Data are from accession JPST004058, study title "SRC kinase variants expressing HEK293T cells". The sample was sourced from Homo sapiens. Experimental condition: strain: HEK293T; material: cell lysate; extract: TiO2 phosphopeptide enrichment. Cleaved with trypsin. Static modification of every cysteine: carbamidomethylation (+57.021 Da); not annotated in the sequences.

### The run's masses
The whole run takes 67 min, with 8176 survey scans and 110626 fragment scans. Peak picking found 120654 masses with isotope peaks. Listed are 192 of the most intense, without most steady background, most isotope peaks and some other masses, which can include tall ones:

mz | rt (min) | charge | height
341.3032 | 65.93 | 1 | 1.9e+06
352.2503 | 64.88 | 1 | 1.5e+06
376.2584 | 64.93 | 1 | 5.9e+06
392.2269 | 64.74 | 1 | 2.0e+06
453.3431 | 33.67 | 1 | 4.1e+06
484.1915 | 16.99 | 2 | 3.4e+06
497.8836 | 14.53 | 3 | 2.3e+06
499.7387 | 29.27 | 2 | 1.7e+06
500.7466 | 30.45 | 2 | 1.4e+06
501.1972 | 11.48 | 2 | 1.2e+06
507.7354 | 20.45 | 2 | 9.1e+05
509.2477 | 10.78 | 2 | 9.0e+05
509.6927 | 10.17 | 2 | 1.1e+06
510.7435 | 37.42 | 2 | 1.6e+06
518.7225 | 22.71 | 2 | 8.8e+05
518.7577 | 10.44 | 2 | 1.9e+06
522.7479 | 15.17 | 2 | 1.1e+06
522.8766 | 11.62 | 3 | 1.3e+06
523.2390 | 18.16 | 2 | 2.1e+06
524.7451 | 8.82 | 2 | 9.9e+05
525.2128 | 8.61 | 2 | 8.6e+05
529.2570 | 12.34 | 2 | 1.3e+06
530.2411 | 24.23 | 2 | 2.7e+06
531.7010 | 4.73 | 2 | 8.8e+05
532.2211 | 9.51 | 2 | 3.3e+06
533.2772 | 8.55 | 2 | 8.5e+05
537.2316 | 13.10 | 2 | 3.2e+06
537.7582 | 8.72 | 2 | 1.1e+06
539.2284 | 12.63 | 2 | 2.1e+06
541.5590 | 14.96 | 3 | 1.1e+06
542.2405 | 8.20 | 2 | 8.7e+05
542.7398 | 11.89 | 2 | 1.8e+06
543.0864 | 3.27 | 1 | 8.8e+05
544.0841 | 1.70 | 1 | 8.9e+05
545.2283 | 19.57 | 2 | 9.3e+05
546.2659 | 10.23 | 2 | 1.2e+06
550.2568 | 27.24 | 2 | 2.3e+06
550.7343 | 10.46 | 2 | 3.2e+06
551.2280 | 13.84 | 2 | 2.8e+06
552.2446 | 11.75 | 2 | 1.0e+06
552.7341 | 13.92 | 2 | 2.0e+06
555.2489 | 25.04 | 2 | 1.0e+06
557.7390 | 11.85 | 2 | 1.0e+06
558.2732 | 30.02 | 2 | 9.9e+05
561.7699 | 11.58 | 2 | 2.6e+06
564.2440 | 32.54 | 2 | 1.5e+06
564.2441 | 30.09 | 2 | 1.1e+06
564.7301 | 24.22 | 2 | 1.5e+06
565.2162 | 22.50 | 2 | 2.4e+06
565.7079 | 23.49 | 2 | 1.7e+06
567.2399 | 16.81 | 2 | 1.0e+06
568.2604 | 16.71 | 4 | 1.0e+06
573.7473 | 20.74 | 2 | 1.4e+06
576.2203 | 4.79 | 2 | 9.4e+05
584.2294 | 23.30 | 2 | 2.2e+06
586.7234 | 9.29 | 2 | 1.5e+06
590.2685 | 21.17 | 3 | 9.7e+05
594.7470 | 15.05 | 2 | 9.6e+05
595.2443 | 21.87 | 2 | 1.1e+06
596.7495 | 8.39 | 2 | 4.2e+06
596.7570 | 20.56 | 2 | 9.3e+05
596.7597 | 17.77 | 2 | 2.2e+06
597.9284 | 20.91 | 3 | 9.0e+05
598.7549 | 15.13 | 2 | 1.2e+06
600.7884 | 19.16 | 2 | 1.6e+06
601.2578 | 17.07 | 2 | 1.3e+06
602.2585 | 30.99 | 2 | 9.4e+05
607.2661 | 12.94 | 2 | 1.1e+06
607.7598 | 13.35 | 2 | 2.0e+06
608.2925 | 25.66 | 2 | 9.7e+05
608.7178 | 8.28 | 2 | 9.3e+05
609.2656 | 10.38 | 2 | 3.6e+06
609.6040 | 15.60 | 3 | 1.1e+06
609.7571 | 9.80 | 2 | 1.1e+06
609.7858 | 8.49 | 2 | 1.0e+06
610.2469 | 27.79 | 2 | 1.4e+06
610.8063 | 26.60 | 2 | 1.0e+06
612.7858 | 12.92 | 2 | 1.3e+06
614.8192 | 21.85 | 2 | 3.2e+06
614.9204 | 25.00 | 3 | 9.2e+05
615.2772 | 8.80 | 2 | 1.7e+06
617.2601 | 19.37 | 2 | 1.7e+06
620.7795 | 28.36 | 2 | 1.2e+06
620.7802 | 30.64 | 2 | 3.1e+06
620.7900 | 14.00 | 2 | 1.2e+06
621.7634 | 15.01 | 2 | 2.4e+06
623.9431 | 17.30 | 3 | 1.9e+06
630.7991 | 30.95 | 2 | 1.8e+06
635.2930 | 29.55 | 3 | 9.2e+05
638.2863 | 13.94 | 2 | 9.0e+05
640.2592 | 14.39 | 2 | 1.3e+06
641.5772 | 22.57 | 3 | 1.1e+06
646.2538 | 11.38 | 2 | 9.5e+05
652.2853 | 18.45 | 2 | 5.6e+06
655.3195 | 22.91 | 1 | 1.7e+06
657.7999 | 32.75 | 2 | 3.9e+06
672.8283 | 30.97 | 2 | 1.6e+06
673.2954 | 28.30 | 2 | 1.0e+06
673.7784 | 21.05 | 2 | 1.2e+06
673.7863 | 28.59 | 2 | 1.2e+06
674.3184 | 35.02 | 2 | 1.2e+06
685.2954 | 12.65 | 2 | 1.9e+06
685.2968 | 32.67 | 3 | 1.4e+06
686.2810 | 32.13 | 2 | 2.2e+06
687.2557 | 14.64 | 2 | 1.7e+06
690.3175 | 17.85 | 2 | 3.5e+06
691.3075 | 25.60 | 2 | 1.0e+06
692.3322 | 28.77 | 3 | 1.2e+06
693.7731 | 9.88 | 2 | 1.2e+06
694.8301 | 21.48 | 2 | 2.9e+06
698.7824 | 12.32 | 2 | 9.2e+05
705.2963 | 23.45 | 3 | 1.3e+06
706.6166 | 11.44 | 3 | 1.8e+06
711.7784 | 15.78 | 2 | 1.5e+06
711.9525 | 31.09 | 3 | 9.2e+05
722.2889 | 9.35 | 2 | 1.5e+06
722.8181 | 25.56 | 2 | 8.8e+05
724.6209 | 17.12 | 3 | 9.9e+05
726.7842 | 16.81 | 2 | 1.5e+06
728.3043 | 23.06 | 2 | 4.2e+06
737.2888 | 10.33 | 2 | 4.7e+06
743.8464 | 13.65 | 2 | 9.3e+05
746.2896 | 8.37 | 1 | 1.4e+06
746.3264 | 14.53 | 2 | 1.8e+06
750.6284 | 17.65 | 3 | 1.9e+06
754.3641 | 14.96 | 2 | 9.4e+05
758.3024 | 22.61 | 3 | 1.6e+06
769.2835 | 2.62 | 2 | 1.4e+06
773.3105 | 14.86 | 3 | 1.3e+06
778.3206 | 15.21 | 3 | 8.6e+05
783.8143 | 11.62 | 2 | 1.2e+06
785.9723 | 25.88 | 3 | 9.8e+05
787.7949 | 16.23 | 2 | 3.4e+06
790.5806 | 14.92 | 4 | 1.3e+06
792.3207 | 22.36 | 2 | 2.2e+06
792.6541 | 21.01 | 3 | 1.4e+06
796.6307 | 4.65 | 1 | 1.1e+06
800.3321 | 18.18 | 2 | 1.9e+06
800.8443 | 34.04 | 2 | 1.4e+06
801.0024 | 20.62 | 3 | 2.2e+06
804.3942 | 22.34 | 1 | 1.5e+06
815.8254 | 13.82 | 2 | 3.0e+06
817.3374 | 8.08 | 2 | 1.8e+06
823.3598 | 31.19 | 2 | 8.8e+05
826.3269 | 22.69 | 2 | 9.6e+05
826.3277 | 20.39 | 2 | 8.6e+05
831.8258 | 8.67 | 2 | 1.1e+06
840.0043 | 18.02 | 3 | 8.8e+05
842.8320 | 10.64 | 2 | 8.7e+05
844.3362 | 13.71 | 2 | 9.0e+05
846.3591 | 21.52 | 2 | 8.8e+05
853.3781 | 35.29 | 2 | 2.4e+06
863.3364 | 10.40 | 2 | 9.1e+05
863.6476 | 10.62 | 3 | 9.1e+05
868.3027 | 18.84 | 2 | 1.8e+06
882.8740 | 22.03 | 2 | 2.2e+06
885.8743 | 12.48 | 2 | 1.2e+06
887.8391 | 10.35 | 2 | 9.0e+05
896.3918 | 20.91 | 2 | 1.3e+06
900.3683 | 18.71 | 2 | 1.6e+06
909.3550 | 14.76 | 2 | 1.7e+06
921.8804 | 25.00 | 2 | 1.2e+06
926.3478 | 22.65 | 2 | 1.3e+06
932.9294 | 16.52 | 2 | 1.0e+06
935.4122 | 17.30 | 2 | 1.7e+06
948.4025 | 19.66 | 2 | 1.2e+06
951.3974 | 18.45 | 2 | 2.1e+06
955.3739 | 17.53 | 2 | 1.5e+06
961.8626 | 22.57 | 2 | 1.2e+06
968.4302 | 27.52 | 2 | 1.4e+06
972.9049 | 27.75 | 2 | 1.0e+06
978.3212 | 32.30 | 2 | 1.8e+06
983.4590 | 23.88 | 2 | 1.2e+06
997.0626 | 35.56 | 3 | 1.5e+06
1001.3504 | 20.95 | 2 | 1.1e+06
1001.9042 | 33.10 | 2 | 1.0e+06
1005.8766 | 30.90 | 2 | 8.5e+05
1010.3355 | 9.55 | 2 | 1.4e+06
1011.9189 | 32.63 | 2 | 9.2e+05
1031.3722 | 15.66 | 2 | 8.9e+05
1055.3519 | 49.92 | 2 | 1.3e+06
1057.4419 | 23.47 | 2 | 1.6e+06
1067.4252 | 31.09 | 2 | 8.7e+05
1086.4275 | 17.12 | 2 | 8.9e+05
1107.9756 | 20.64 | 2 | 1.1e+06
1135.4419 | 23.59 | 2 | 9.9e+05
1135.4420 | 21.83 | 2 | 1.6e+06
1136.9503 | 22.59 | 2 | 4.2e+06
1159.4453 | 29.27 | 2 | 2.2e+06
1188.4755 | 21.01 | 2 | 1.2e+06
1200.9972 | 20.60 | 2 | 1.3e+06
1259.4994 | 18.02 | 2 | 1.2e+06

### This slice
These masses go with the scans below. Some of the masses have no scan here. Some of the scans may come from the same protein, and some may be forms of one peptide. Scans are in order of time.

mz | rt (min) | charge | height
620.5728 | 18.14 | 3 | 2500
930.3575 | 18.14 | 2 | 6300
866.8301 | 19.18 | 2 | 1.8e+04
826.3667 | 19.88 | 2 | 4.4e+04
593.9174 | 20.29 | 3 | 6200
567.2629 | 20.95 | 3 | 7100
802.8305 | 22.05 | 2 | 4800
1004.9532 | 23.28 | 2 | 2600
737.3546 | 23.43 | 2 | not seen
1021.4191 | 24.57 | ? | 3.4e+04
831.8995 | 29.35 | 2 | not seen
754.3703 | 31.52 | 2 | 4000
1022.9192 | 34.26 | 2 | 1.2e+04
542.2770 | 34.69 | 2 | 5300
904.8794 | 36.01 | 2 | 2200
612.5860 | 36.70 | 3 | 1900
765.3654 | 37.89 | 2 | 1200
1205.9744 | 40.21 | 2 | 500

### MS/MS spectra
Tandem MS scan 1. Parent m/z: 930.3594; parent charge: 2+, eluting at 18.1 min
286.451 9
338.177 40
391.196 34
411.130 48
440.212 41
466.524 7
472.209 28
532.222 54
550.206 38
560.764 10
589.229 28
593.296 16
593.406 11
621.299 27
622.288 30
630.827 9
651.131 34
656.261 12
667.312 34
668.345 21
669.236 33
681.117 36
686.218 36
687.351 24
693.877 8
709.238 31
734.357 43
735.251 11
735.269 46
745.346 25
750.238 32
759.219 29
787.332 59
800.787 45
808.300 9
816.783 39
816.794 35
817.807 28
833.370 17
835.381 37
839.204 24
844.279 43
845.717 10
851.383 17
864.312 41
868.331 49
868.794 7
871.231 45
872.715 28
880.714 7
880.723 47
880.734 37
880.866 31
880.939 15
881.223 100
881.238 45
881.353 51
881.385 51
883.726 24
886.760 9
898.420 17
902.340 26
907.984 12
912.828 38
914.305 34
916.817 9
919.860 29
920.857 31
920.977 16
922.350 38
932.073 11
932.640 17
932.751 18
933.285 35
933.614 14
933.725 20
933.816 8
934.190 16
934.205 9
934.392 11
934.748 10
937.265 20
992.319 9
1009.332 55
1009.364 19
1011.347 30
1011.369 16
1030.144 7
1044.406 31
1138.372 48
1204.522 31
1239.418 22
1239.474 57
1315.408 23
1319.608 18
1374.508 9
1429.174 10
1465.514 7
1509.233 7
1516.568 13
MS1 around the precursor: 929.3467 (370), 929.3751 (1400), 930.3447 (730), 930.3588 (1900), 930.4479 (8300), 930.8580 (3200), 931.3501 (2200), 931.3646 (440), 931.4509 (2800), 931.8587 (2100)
Marked peaks: 1009.33 -> y6 | 1138.37 -> y7 +E | 1239.42 -> y8 +T | 735.27 -> y10(2+) +TE | 816.79 -> y11(2+) +Y | 391.20 -> b3 +VQY | 621.30 -> b5 +TE | 851.38 -> b7 +TE | 992.32 -> y6-NH3 | 833.37 -> b7-H2O | 656.26 -> b10-NH3(2+) | 593.30 -> a5 | 881.35 -> precursor-H3PO4(2+)
Ranked matches:
1. VQYTETEPY(+79.97)HNY(+79.97)R (confidence 0.90)

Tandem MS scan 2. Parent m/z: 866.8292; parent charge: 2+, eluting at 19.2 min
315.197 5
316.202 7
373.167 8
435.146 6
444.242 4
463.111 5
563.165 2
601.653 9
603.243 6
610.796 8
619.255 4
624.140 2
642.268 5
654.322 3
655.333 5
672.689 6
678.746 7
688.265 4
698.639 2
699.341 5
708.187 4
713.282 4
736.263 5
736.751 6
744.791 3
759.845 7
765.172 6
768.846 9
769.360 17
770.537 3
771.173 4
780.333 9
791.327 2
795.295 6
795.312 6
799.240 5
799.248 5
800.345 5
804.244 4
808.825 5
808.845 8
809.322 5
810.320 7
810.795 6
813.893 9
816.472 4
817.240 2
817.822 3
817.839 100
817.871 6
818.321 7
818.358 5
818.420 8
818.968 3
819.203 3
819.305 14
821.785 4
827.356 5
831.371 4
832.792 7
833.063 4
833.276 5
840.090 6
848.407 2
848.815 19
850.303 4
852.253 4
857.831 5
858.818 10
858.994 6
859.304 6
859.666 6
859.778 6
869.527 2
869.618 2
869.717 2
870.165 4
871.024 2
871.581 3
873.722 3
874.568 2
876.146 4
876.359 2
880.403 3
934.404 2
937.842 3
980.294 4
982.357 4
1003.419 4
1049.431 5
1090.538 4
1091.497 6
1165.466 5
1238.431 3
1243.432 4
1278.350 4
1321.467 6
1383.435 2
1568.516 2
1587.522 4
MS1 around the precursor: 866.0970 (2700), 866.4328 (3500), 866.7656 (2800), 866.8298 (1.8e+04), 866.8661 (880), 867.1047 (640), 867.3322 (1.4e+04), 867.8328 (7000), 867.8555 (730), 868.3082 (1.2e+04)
Marked peaks: 315.20 -> y3 +PAK | 619.26 -> y5 +HS(+79.97) | 934.40 -> y8 +SID | 1049.43 -> y9 +D | 799.25 -> b8 | 603.24 -> y11-H3PO4(2+) | 1568.52 -> b15-H2O | 744.79 -> b15-H3PO4(2+) | 817.84 -> precursor-H3PO4(2+) | 857.83 -> precursor-H2O(2+)
Ranked matches:
1. GSGDIS(+79.97)SDSIDHS(+79.97)PAK (confidence 0.45)
2. GSGDISS(+79.97)DSIDHS(+79.97)PAK (confidence 0.35)
Same sequence; the site is what is uncertain.

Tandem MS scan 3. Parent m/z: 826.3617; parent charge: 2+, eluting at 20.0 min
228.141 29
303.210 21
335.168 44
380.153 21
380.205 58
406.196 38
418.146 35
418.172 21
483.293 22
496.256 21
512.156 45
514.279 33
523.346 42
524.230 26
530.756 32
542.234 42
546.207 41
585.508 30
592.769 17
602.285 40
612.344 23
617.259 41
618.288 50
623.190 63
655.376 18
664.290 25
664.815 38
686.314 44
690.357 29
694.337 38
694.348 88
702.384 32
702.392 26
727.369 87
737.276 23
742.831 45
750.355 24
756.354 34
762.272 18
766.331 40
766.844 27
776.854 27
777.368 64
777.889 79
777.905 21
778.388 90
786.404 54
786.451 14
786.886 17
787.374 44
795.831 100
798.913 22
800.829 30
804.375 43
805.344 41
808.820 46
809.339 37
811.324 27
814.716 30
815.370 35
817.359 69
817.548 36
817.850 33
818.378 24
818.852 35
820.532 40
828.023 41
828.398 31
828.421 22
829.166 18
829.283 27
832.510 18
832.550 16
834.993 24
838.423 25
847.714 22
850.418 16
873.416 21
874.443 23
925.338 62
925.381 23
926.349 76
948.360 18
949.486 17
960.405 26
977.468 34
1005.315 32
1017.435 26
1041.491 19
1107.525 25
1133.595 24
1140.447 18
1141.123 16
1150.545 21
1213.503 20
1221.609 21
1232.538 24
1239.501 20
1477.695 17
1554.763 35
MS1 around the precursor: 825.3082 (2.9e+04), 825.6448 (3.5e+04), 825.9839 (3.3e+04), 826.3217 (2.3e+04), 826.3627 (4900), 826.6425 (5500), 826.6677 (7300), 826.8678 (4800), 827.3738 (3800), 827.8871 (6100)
Marked peaks: 418.15 -> y2 +Y(+79.97)R | 546.21 -> y3 +Q | 762.27 -> y5 +SE | 925.34 -> y6 +Y | 228.14 -> b2 +AR | 612.34 -> b6 | 727.37 -> b7 +D | 977.47 -> b9 +YS | 496.26 -> b5-NH3 | 873.42 -> b8-NH3 | 777.37 -> precursor-H3PO4(2+) | 817.36 -> precursor-H2O(2+) | 817.85 -> precursor-NH3(2+)
Ranked matches:
1. ARGEVVDYSEQY(+79.97)R (confidence 0.90)

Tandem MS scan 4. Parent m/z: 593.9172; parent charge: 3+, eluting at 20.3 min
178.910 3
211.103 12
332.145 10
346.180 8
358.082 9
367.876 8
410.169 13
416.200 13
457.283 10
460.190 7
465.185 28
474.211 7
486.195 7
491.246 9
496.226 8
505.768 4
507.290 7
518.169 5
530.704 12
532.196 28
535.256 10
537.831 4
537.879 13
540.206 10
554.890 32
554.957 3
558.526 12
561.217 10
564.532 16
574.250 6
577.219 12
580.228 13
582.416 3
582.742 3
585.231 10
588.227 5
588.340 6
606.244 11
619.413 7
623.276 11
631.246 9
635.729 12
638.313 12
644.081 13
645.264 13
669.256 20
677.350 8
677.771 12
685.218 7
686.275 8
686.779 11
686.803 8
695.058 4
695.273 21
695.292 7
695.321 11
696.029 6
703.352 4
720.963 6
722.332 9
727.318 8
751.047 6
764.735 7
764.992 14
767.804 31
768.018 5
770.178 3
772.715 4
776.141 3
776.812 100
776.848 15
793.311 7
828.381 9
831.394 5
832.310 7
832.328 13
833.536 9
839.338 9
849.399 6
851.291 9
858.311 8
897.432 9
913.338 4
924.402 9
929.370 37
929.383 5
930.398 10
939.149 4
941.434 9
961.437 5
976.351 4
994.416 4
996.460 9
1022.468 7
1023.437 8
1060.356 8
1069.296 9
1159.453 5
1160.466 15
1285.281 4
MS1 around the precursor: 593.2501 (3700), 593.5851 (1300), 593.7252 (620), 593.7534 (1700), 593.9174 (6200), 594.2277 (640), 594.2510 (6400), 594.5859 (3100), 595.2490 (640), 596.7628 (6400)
Compared with scan 1, the neutral mass is about 79.97 Da lighter. Moved by the same mass, divided by the ion's charge: scan 1's y6 to 929.37, y8 to 1159.45, y10(2+) to 695.27, y11(2+) to 776.81.
Marked peaks: 532.20 -> y3 +NY(+79.97)R | 669.26 -> y4 +H | 832.31 -> y5 +Y | 929.37 -> y6 +P | 465.19 -> y6(2+) | 1159.45 -> y8 +TE | 580.23 -> y8(2+) | 695.27 -> y10(2+) +TE | 776.81 -> y11(2+) +Y | 722.33 -> b6 | 686.28 -> y10-H2O(2+) | 767.80 -> y11-H2O(2+) | 832.33 -> y12-NH3(2+) | 332.15 -> internal TET | 686.78 -> y10-H2O(2+) iso1
Ranked matches:
1. VQYTETEPYHNY(+79.97)R (confidence 0.99)

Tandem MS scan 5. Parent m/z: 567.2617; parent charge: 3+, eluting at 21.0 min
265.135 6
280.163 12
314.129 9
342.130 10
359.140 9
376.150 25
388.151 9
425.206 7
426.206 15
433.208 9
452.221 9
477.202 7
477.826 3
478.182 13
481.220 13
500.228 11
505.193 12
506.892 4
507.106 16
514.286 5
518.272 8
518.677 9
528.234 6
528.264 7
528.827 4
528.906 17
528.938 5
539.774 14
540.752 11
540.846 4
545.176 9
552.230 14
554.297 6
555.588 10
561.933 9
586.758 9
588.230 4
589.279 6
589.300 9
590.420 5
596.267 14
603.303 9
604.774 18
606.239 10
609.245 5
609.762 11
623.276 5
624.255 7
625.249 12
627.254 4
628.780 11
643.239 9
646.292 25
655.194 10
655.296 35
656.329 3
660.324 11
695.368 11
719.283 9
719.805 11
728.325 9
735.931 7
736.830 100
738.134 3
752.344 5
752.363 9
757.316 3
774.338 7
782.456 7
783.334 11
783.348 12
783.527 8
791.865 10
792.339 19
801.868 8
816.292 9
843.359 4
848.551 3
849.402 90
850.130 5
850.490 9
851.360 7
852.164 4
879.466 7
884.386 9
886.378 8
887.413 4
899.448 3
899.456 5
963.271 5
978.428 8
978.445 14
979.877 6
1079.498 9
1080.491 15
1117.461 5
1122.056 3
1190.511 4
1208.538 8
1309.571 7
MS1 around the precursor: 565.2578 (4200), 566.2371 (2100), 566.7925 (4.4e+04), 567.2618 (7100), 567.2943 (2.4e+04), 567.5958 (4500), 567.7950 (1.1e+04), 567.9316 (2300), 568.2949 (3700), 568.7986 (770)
Against scan 4, this peptide measures about 79.97 Da lighter. Moved by the same mass, divided by the ion's charge: scan 4's y3 to 452.22, y4 to 589.28, y5 to 752.34, y6 to 849.40, y6(2+) to 425.21.
Marked peaks: 452.22 -> y3 +NYR | 589.28 -> y4 +H | 752.34 -> y5 +Y | 849.40 -> y6 +P | 425.21 -> y6(2+) | 978.45 -> y7 +E | 1079.50 -> y8 +T | 1208.54 -> y9 +E | 604.77 -> y9(2+) | 1309.57 -> y10 +T | 655.30 -> y10(2+) | 736.83 -> y11(2+) +Y | 481.22 -> y7-NH3(2+) | 1190.51 -> y9-H2O | 596.27 -> y9-NH3(2+) | 646.29 -> y10-H2O(2+) | 728.33 -> y11-NH3(2+) | 791.87 -> y12-H2O(2+) | 792.34 -> y12-NH3(2+)
Ranked matches:
1. VQYTETEPYHNYR (confidence 0.99)

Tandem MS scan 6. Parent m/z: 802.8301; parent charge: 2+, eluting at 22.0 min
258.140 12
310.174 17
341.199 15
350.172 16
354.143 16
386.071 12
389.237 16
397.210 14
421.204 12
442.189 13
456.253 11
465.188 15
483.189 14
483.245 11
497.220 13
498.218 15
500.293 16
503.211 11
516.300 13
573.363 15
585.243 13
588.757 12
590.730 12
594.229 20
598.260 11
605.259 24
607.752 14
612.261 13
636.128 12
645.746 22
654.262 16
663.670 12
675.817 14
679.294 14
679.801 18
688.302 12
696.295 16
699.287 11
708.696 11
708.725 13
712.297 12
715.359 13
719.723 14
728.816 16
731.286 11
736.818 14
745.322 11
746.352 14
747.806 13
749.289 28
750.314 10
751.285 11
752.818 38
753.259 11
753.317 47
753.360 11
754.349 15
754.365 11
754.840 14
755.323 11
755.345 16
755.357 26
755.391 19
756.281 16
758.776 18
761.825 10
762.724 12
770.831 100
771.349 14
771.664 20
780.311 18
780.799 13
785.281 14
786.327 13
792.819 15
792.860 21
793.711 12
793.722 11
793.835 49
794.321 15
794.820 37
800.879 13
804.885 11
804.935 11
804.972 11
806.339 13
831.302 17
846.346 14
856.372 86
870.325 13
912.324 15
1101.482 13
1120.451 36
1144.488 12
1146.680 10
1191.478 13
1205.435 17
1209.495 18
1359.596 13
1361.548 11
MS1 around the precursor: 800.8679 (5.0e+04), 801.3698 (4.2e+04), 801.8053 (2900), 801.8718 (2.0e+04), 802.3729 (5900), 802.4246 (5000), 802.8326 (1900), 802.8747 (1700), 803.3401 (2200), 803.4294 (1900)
Marked peaks: 856.37 -> y6 | 497.22 -> y7(2+) +H | 1209.50 -> y9 +SE | 605.26 -> y9(2+) | 483.19 -> b4 | 749.29 -> b6 +EH | 846.35 -> b7 +P | 1191.48 -> y9-H2O | 465.19 -> b4-H2O | 594.23 -> b5-H2O | 731.29 -> b6-H2O | 770.83 -> precursor-CH4SO(2+) | 793.84 -> precursor-H2O(2+) | 794.32 -> precursor-NH3(2+)
Ranked matches:
1. M(+15.99)TFSEHPY(+79.97)NNLR (confidence 0.90)

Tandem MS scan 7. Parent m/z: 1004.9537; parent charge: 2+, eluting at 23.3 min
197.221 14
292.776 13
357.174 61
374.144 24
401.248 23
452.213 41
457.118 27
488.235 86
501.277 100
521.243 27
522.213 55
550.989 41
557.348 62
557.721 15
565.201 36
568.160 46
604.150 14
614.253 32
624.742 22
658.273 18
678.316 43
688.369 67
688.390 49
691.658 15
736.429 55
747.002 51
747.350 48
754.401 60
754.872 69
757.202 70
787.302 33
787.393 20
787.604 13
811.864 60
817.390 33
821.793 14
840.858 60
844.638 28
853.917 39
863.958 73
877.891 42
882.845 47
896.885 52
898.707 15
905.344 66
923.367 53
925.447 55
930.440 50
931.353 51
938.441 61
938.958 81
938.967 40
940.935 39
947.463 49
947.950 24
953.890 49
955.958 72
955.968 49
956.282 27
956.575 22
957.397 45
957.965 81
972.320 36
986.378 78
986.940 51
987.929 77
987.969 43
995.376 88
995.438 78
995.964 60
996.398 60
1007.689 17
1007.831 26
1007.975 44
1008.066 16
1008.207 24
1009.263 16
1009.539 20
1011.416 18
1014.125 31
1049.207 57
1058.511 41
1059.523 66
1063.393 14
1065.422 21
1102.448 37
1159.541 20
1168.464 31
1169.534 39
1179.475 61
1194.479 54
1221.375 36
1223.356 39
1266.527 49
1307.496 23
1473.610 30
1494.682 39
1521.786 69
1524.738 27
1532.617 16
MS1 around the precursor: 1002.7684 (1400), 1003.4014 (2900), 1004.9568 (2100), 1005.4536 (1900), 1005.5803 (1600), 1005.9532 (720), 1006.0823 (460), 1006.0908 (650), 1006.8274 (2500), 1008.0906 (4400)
Marked peaks: nothing assigned
Ranked matches: no reliable match

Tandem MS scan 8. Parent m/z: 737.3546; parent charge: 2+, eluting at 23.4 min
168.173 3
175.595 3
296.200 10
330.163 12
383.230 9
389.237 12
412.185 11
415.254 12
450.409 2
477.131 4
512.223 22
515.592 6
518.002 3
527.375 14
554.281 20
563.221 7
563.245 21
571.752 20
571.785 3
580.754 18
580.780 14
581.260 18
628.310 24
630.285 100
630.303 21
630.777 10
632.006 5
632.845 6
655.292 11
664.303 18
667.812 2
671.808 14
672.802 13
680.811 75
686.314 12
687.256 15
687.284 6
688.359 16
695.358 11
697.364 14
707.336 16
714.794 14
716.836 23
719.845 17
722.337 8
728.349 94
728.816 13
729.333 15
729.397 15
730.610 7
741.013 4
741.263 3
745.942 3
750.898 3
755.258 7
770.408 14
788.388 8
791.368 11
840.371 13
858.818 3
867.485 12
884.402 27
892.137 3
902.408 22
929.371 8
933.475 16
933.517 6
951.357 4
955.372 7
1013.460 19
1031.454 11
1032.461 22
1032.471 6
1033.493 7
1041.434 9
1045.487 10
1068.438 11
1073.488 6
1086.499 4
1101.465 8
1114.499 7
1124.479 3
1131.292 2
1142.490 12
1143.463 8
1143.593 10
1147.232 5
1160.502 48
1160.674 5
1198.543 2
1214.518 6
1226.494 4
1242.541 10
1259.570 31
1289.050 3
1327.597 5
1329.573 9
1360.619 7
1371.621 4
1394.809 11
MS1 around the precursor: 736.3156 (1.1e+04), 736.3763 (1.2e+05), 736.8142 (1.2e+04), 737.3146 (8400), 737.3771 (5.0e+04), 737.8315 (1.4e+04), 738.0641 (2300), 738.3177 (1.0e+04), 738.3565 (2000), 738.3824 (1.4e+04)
Marked peaks: 389.24 -> y3 +LEK | 902.41 -> y6 +NY(+79.97)R | 1031.45 -> y7 +E | 1160.50 -> y8 +E | 580.75 -> y8(2+) | 1259.57 -> y9 +V | 630.29 -> y9(2+) | 1360.62 -> y10 +T | 680.81 -> y10(2+) | 929.37 -> b7 | 1198.54 -> b9 +RL | 1327.60 -> b10 +E | 664.30 -> b10(2+) | 884.40 -> y6-H2O | 1013.46 -> y7-H2O | 1142.49 -> y8-H2O | 1143.46 -> y8-NH3 | 571.75 -> y8-H2O(2+) | 1242.54 -> y9-NH3 | 671.81 -> y10-H2O(2+) | 296.20 -> b3-H2O | 554.28 -> b5-H2O | 1068.44 -> b8-NH3 | 655.29 -> b10-H2O(2+) | 688.36 -> precursor-H3PO4(2+) | 728.35 -> precursor-H2O(2+) | 581.26 -> y8(2+) iso1
Ranked matches:
1. LTVEENY(+79.97)RLEK (confidence 0.99)

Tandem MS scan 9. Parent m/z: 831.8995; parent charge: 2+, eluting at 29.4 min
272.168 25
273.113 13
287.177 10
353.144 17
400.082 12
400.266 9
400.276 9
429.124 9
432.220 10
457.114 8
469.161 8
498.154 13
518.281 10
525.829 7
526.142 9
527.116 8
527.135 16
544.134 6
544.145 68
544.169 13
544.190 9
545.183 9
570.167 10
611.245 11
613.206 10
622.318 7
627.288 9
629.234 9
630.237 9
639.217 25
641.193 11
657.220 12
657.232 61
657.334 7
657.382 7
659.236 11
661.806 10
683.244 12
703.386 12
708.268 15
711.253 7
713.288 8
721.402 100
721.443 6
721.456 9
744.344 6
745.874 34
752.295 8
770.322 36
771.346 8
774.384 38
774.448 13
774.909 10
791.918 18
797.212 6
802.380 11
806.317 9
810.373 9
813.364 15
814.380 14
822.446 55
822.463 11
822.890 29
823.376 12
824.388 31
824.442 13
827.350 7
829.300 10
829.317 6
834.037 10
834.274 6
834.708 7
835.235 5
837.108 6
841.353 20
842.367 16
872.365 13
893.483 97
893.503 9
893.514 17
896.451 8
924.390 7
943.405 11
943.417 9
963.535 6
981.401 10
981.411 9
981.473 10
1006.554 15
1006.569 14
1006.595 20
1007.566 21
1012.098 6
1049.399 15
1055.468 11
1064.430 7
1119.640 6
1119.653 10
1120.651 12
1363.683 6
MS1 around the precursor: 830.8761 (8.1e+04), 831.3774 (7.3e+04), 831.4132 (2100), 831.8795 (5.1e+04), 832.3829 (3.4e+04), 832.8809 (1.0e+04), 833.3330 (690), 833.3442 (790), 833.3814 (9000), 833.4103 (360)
Marked peaks: 272.17 -> y2 +PR | 400.27 -> y3 +K | 721.40 -> y6 +GTY | 822.45 -> y7 +T | 893.48 -> y8 +A | 1006.57 -> y9 +L | 1119.65 -> y10 +I | 745.87 -> y12(2+) +QY(+79.97) | 774.38 -> y13(2+) +G | 544.15 -> b4 | 657.23 -> b5 +I | 770.32 -> b6 +L | 841.35 -> b7 +A | 703.39 -> y6-H2O | 526.14 -> b4-H2O | 527.12 -> b4-NH3 | 639.22 -> b5-H2O | 752.30 -> b6-H2O | 924.39 -> b8-H2O | 981.41 -> b9-H2O | 629.23 -> a5 | 822.89 -> precursor-H2O(2+) | 823.38 -> precursor-NH3(2+) | 1120.65 -> y10 iso1
Ranked matches:
1. DGQY(+79.97)ILATGTYKPR (confidence 0.99)

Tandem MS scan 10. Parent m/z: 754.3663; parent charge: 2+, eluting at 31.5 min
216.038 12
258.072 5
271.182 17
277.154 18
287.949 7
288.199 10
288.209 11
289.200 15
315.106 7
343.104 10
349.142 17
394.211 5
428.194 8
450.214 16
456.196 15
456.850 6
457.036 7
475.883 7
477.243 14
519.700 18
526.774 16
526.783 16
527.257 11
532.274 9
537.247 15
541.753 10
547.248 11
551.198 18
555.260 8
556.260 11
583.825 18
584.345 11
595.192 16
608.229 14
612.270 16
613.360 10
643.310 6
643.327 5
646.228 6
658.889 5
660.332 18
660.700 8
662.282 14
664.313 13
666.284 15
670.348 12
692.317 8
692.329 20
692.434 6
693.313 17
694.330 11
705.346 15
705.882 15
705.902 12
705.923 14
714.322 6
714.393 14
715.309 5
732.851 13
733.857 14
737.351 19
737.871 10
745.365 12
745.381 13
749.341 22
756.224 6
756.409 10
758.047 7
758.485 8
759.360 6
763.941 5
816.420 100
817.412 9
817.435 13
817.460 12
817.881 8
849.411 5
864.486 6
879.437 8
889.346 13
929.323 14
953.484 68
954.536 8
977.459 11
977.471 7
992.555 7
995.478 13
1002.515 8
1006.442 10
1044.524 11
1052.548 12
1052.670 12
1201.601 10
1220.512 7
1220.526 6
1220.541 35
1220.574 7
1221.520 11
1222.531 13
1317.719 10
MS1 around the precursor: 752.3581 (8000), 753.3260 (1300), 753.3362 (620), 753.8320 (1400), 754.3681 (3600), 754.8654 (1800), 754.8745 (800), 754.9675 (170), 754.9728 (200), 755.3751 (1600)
Marked peaks: 288.20 -> y2 +LR | 532.27 -> y4 +ED | 660.33 -> y5 +Q | 816.42 -> y7 +GV | 953.48 -> y8 +H | 477.24 -> y8(2+) | 1052.55 -> y9 +V | 526.77 -> y9(2+) | 343.10 -> b2 +VY(+79.97) | 456.20 -> b3 +I | 555.26 -> b4 +V | 692.32 -> b5 +H | 749.34 -> b6 +G | 1220.54 -> b10 | 271.18 -> y2-NH3 | 643.31 -> y5-NH3 | 537.25 -> b4-H2O | 315.11 -> a2 | 428.19 -> a3 | 745.37 -> precursor-H2O(2+)
Ranked matches:
1. VY(+79.97)IVHGVQEDLR (confidence 0.99)

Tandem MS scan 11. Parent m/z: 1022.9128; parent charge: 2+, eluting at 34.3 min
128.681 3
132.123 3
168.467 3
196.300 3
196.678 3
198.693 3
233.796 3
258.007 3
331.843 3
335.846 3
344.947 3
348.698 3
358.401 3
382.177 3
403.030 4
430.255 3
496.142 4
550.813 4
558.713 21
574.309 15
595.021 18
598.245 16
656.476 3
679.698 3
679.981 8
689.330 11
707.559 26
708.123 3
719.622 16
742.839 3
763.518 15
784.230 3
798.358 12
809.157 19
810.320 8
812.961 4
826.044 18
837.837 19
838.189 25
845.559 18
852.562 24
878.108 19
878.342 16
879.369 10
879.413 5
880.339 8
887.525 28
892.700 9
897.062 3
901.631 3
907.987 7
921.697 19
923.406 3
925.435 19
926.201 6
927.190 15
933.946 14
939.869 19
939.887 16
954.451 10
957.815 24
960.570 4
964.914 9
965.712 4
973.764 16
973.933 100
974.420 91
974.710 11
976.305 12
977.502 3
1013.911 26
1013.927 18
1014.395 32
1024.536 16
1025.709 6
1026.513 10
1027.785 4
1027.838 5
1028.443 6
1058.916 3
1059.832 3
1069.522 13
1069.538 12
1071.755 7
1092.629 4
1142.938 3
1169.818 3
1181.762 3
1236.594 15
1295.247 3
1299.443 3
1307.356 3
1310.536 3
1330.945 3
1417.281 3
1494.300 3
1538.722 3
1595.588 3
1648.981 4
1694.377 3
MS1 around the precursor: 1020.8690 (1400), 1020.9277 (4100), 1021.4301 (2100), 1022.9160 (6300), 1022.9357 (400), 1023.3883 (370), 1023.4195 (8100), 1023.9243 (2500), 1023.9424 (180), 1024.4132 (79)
Marked peaks: 574.31 -> y4 | 689.33 -> y5 +D | 1069.52 -> y8 +PPW | 837.84 -> y13(2+) | 976.31 -> b9 | 954.45 -> y7-H2O | 598.25 -> b7-H3PO4 | 878.34 -> b9-H3PO4 | 973.93 -> precursor-H3PO4(2+) | 1013.91 -> precursor-H2O(2+) | 1014.40 -> precursor-NH3(2+) | 798.36 -> internal PWDQDR
Ranked matches:
1. APSDTGS(+79.97)LS(+79.97)PPWDQDRR (confidence 0.65)
2. APSDT(+79.97)GSLS(+79.97)PPWDQDRR (confidence 0.20)
3. APS(+79.97)DTGSLS(+79.97)PPWDQDRR (confidence 0.05)
Same sequence; the site is what is uncertain.

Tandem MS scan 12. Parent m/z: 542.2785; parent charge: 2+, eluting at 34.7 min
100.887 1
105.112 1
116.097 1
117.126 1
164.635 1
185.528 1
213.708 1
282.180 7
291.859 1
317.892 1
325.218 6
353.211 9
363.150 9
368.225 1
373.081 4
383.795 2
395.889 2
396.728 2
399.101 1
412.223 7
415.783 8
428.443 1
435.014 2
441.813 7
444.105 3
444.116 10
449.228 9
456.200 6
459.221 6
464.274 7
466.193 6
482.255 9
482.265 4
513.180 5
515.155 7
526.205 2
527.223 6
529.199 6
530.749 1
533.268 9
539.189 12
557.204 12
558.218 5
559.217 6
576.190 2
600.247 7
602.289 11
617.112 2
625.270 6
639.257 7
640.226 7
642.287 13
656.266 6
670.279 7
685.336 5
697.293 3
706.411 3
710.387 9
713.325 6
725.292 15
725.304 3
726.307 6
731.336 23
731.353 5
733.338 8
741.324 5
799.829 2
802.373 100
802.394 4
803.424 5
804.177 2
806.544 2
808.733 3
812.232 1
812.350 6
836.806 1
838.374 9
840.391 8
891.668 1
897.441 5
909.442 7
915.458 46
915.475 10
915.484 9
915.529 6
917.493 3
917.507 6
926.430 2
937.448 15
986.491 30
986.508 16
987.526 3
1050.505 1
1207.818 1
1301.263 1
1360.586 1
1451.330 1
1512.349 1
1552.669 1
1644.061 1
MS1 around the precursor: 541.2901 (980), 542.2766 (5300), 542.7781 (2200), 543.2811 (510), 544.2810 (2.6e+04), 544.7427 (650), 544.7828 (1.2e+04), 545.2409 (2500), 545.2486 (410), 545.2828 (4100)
Marked peaks: 602.29 -> y4 | 731.34 -> y5 +E | 802.37 -> y6 +A | 915.46 -> y7 +I | 986.49 -> y8 +A | 282.18 -> b3 +PAI | 482.27 -> b5 +AE | 725.29 -> b6 +Y(+79.97) | 838.37 -> b7 +I | 937.45 -> b8 +V | 713.33 -> y5-H2O | 897.44 -> y7-H2O | 449.23 -> y7-H2O(2+) | 697.29 -> a6 | 909.44 -> a8 | 533.27 -> precursor-H2O(2+) | 373.08 -> internal EY(+79.97) | 444.12 -> internal AEY(+79.97) | 557.20 -> internal IAEY(+79.97)
Ranked matches:
1. PAIAEY(+79.97)IVK (confidence 0.99)

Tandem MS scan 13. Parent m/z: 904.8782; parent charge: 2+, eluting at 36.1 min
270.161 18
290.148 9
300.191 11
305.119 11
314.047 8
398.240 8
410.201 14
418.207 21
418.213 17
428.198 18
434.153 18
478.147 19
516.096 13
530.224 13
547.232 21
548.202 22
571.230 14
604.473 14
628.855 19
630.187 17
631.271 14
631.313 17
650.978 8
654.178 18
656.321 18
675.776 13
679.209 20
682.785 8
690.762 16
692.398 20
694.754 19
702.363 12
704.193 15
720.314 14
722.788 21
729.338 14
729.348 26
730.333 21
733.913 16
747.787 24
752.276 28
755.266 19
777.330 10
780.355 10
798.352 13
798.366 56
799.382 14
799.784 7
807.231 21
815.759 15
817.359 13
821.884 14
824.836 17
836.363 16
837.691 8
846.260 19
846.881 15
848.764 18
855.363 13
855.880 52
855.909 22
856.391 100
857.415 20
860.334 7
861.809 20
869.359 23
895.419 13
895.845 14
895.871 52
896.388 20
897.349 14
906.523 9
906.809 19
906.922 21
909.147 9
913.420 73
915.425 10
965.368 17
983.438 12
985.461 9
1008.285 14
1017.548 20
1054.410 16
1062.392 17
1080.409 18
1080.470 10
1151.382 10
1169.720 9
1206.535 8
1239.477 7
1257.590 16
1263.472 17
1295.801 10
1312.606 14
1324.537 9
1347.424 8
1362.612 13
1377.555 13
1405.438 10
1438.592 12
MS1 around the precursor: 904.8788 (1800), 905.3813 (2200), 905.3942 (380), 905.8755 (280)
Marked peaks: 290.15 -> y2 +DR | 418.21 -> y3 +Q | 913.42 -> y7 | 1080.41 -> y8 +S(+79.97) | 1438.59 -> y12 | 777.33 -> y13(2+) +D | 869.36 -> y15(2+) +PS | 729.34 -> b8 | 798.35 -> y6-H2O | 896.39 -> y7-NH3 | 1062.39 -> y8-H2O | 798.37 -> b9-H3PO4 | 895.42 -> b10-H3PO4 | 855.88 -> precursor-H3PO4(2+) | 895.87 -> precursor-H2O(2+)
Ranked matches:
1. APSDTGSLS(+79.97)PPWDQDR (confidence 0.95)

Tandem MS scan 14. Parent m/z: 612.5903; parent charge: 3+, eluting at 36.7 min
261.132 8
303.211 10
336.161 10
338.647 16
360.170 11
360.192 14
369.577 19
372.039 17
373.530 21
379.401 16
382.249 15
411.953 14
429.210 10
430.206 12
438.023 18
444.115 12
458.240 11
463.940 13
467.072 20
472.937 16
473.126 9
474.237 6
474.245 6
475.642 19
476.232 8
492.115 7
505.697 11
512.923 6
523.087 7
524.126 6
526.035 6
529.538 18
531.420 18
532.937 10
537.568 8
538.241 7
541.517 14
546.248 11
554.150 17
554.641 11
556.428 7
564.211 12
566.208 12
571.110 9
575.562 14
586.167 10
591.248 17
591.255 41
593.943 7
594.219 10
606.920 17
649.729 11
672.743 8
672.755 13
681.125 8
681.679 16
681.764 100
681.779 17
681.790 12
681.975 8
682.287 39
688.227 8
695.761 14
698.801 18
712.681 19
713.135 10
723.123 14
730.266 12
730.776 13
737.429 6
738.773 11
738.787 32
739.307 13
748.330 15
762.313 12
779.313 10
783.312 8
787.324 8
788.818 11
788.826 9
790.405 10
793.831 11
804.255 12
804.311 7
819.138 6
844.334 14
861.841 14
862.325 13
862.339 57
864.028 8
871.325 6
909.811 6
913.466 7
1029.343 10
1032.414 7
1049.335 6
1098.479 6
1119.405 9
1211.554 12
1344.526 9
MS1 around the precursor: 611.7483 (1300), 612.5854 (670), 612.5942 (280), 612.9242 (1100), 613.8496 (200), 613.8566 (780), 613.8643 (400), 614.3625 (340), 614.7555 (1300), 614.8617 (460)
Marked peaks: 303.21 -> y2 +RK | 546.25 -> y3 +Y(+79.97) | 681.76 -> y9(2+) | 738.79 -> y10(2+) +N | 861.84 -> y12(2+) +M(+15.99)V | 360.19 -> b3 +LM(+15.99)V | 474.24 -> b4 +N | 1032.41 -> b8 | 1029.34 -> y6-H2O | 1344.53 -> y9-H2O | 672.76 -> y9-H2O(2+) | 730.27 -> y10-NH3(2+) | 779.31 -> y11-H2O(2+) | 591.26 -> precursor-CH4SO(3+) | 606.92 -> precursor-NH3(3+)
Ranked matches:
1. LM(+15.99)VNPFAY(+79.97)EEY(+79.97)RK (confidence 0.99)

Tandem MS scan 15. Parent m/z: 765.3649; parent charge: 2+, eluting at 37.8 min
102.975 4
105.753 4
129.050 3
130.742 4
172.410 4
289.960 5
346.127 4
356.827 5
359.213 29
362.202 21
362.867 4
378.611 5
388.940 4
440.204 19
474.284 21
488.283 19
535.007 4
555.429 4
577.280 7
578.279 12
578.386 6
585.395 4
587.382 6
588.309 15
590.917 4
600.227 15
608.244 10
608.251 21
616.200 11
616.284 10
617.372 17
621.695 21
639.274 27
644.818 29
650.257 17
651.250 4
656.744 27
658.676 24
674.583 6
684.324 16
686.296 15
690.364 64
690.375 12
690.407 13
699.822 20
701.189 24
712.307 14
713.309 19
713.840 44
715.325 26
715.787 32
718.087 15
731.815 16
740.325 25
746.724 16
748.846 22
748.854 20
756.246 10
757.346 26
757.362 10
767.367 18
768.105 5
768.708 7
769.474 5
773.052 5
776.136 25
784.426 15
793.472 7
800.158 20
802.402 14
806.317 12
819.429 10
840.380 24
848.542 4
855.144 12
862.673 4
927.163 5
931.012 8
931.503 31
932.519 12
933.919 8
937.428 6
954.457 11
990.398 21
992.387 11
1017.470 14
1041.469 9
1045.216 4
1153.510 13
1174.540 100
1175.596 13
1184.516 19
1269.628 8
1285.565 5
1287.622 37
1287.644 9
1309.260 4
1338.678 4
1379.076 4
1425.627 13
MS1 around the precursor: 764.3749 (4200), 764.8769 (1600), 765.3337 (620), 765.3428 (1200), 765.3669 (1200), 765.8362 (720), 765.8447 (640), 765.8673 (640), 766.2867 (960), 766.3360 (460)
Marked peaks: 577.28 -> y5 | 690.36 -> y6 +L | 931.50 -> y8 +IQ | 1174.54 -> y9 +Y(+79.97) | 1287.62 -> y10 +I | 712.31 -> b5 | 840.38 -> b6 +Q | 1269.63 -> y10-H2O | 699.82 -> y11-NH3(2+)
Ranked matches:
1. NQIY(+79.97)IQLSEVDK (confidence 0.98)

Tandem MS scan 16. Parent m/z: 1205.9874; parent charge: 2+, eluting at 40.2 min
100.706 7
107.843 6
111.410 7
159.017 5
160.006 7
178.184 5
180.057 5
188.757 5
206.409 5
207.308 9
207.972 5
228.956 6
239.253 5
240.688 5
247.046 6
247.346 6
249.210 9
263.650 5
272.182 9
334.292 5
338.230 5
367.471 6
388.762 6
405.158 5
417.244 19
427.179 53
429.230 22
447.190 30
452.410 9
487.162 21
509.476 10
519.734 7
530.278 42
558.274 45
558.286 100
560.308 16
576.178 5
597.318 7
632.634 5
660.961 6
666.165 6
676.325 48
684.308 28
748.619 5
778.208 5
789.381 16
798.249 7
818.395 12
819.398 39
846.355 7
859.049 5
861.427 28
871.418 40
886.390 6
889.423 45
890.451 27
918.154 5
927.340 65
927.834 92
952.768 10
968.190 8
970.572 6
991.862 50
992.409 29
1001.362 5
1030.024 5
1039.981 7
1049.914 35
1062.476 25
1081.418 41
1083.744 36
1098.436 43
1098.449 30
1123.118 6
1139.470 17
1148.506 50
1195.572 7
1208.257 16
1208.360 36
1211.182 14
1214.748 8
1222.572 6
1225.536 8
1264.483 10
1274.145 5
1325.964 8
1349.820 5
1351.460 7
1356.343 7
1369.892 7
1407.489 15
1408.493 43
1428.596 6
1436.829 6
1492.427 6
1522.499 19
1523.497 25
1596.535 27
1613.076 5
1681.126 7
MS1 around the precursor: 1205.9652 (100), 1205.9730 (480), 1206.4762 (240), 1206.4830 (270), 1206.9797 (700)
Marked peaks: 417.24 -> y3 +IER | 1407.49 -> y9 | 1522.50 -> y10 +D | 927.34 -> y13(2+) +PYA | 991.86 -> y14(2+) +E | 429.23 -> b4 | 558.27 -> b5 +E | 818.40 -> b7 +PY | 889.42 -> b8 +A | 1139.47 -> y17-H2O(2+) | 871.42 -> b8-H2O | 530.28 -> a5 | 861.43 -> a8 | 927.83 -> y13(2+) iso1 | 1523.50 -> y10 iso1
Ranked matches:
1. DTVLEPYADPYY(+79.97)DY(+79.97)EIER (confidence 0.40)
2. DTVLEPYADPY(+79.97)Y(+79.97)DYEIER (confidence 0.30)
3. DTVLEPYADPY(+79.97)YDY(+79.97)EIER (confidence 0.15)
Same sequence; the site is what is uncertain.

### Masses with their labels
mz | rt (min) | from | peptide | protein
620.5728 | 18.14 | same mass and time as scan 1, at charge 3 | VQYTETEPY(+79.97)HNY(+79.97)R | ZC3H18
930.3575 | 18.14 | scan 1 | VQYTETEPY(+79.97)HNY(+79.97)R | ZC3H18
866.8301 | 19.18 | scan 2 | GSGDIS(+79.97)SDSIDHS(+79.97)PAK (only a guess) | SUV39H2, if the peptide is right
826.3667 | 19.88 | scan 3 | ARGEVVDYSEQY(+79.97)R | KAT6A
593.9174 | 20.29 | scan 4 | VQYTETEPYHNY(+79.97)R | ZC3H18
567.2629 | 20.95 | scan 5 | VQYTETEPYHNYR | ZC3H18
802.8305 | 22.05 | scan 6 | M(+15.99)TFSEHPY(+79.97)NNLR | CDK11A (or a close relative)
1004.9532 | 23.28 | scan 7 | unassigned | -
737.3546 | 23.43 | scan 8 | LTVEENY(+79.97)RLEK | MIA2
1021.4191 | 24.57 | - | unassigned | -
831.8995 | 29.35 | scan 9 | DGQY(+79.97)ILATGTYKPR | NOL10
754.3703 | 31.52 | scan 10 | VY(+79.97)IVHGVQEDLR | EXOSC7
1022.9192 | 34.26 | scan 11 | APSDTGS(+79.97)LS(+79.97)PPWDQDRR (site uncertain) | MIA2
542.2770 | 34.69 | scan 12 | PAIAEY(+79.97)IVK | SUV39H2
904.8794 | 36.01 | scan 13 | APSDTGSLS(+79.97)PPWDQDR | MIA2
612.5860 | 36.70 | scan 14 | LM(+15.99)VNPFAY(+79.97)EEY(+79.97)RK | NOL10
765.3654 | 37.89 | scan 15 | NQIY(+79.97)IQLSEVDK | MIA2 (or a close relative)
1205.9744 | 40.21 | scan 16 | DTVLEPYADPYY(+79.97)DY(+79.97)EIER (site uncertain) | ZC3H18

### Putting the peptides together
- Scans 1, 4, 5 and 16: 2 peptides of Zinc finger CCCH domain-containing protein 18 (ZC3H18, Q86VM9). These scans cover residues 361-378 and 390-402 of its 953 residues.
- Scans 8, 11, 13 and 15: 4 peptides of Melanoma inhibitory activity protein 2 (MIA2, Q96PC5). These scans cover residues 942-953, 1008-1018 and 1196-1212 of its 1412 residues. 1 of the peptides could also come from a close relative.
- Scans 9 and 14: 2 peptides of Nucleolar protein 10 (NOL10, Q9BSC4). These scans cover residues 63-76 and 414-426 of its 688 residues.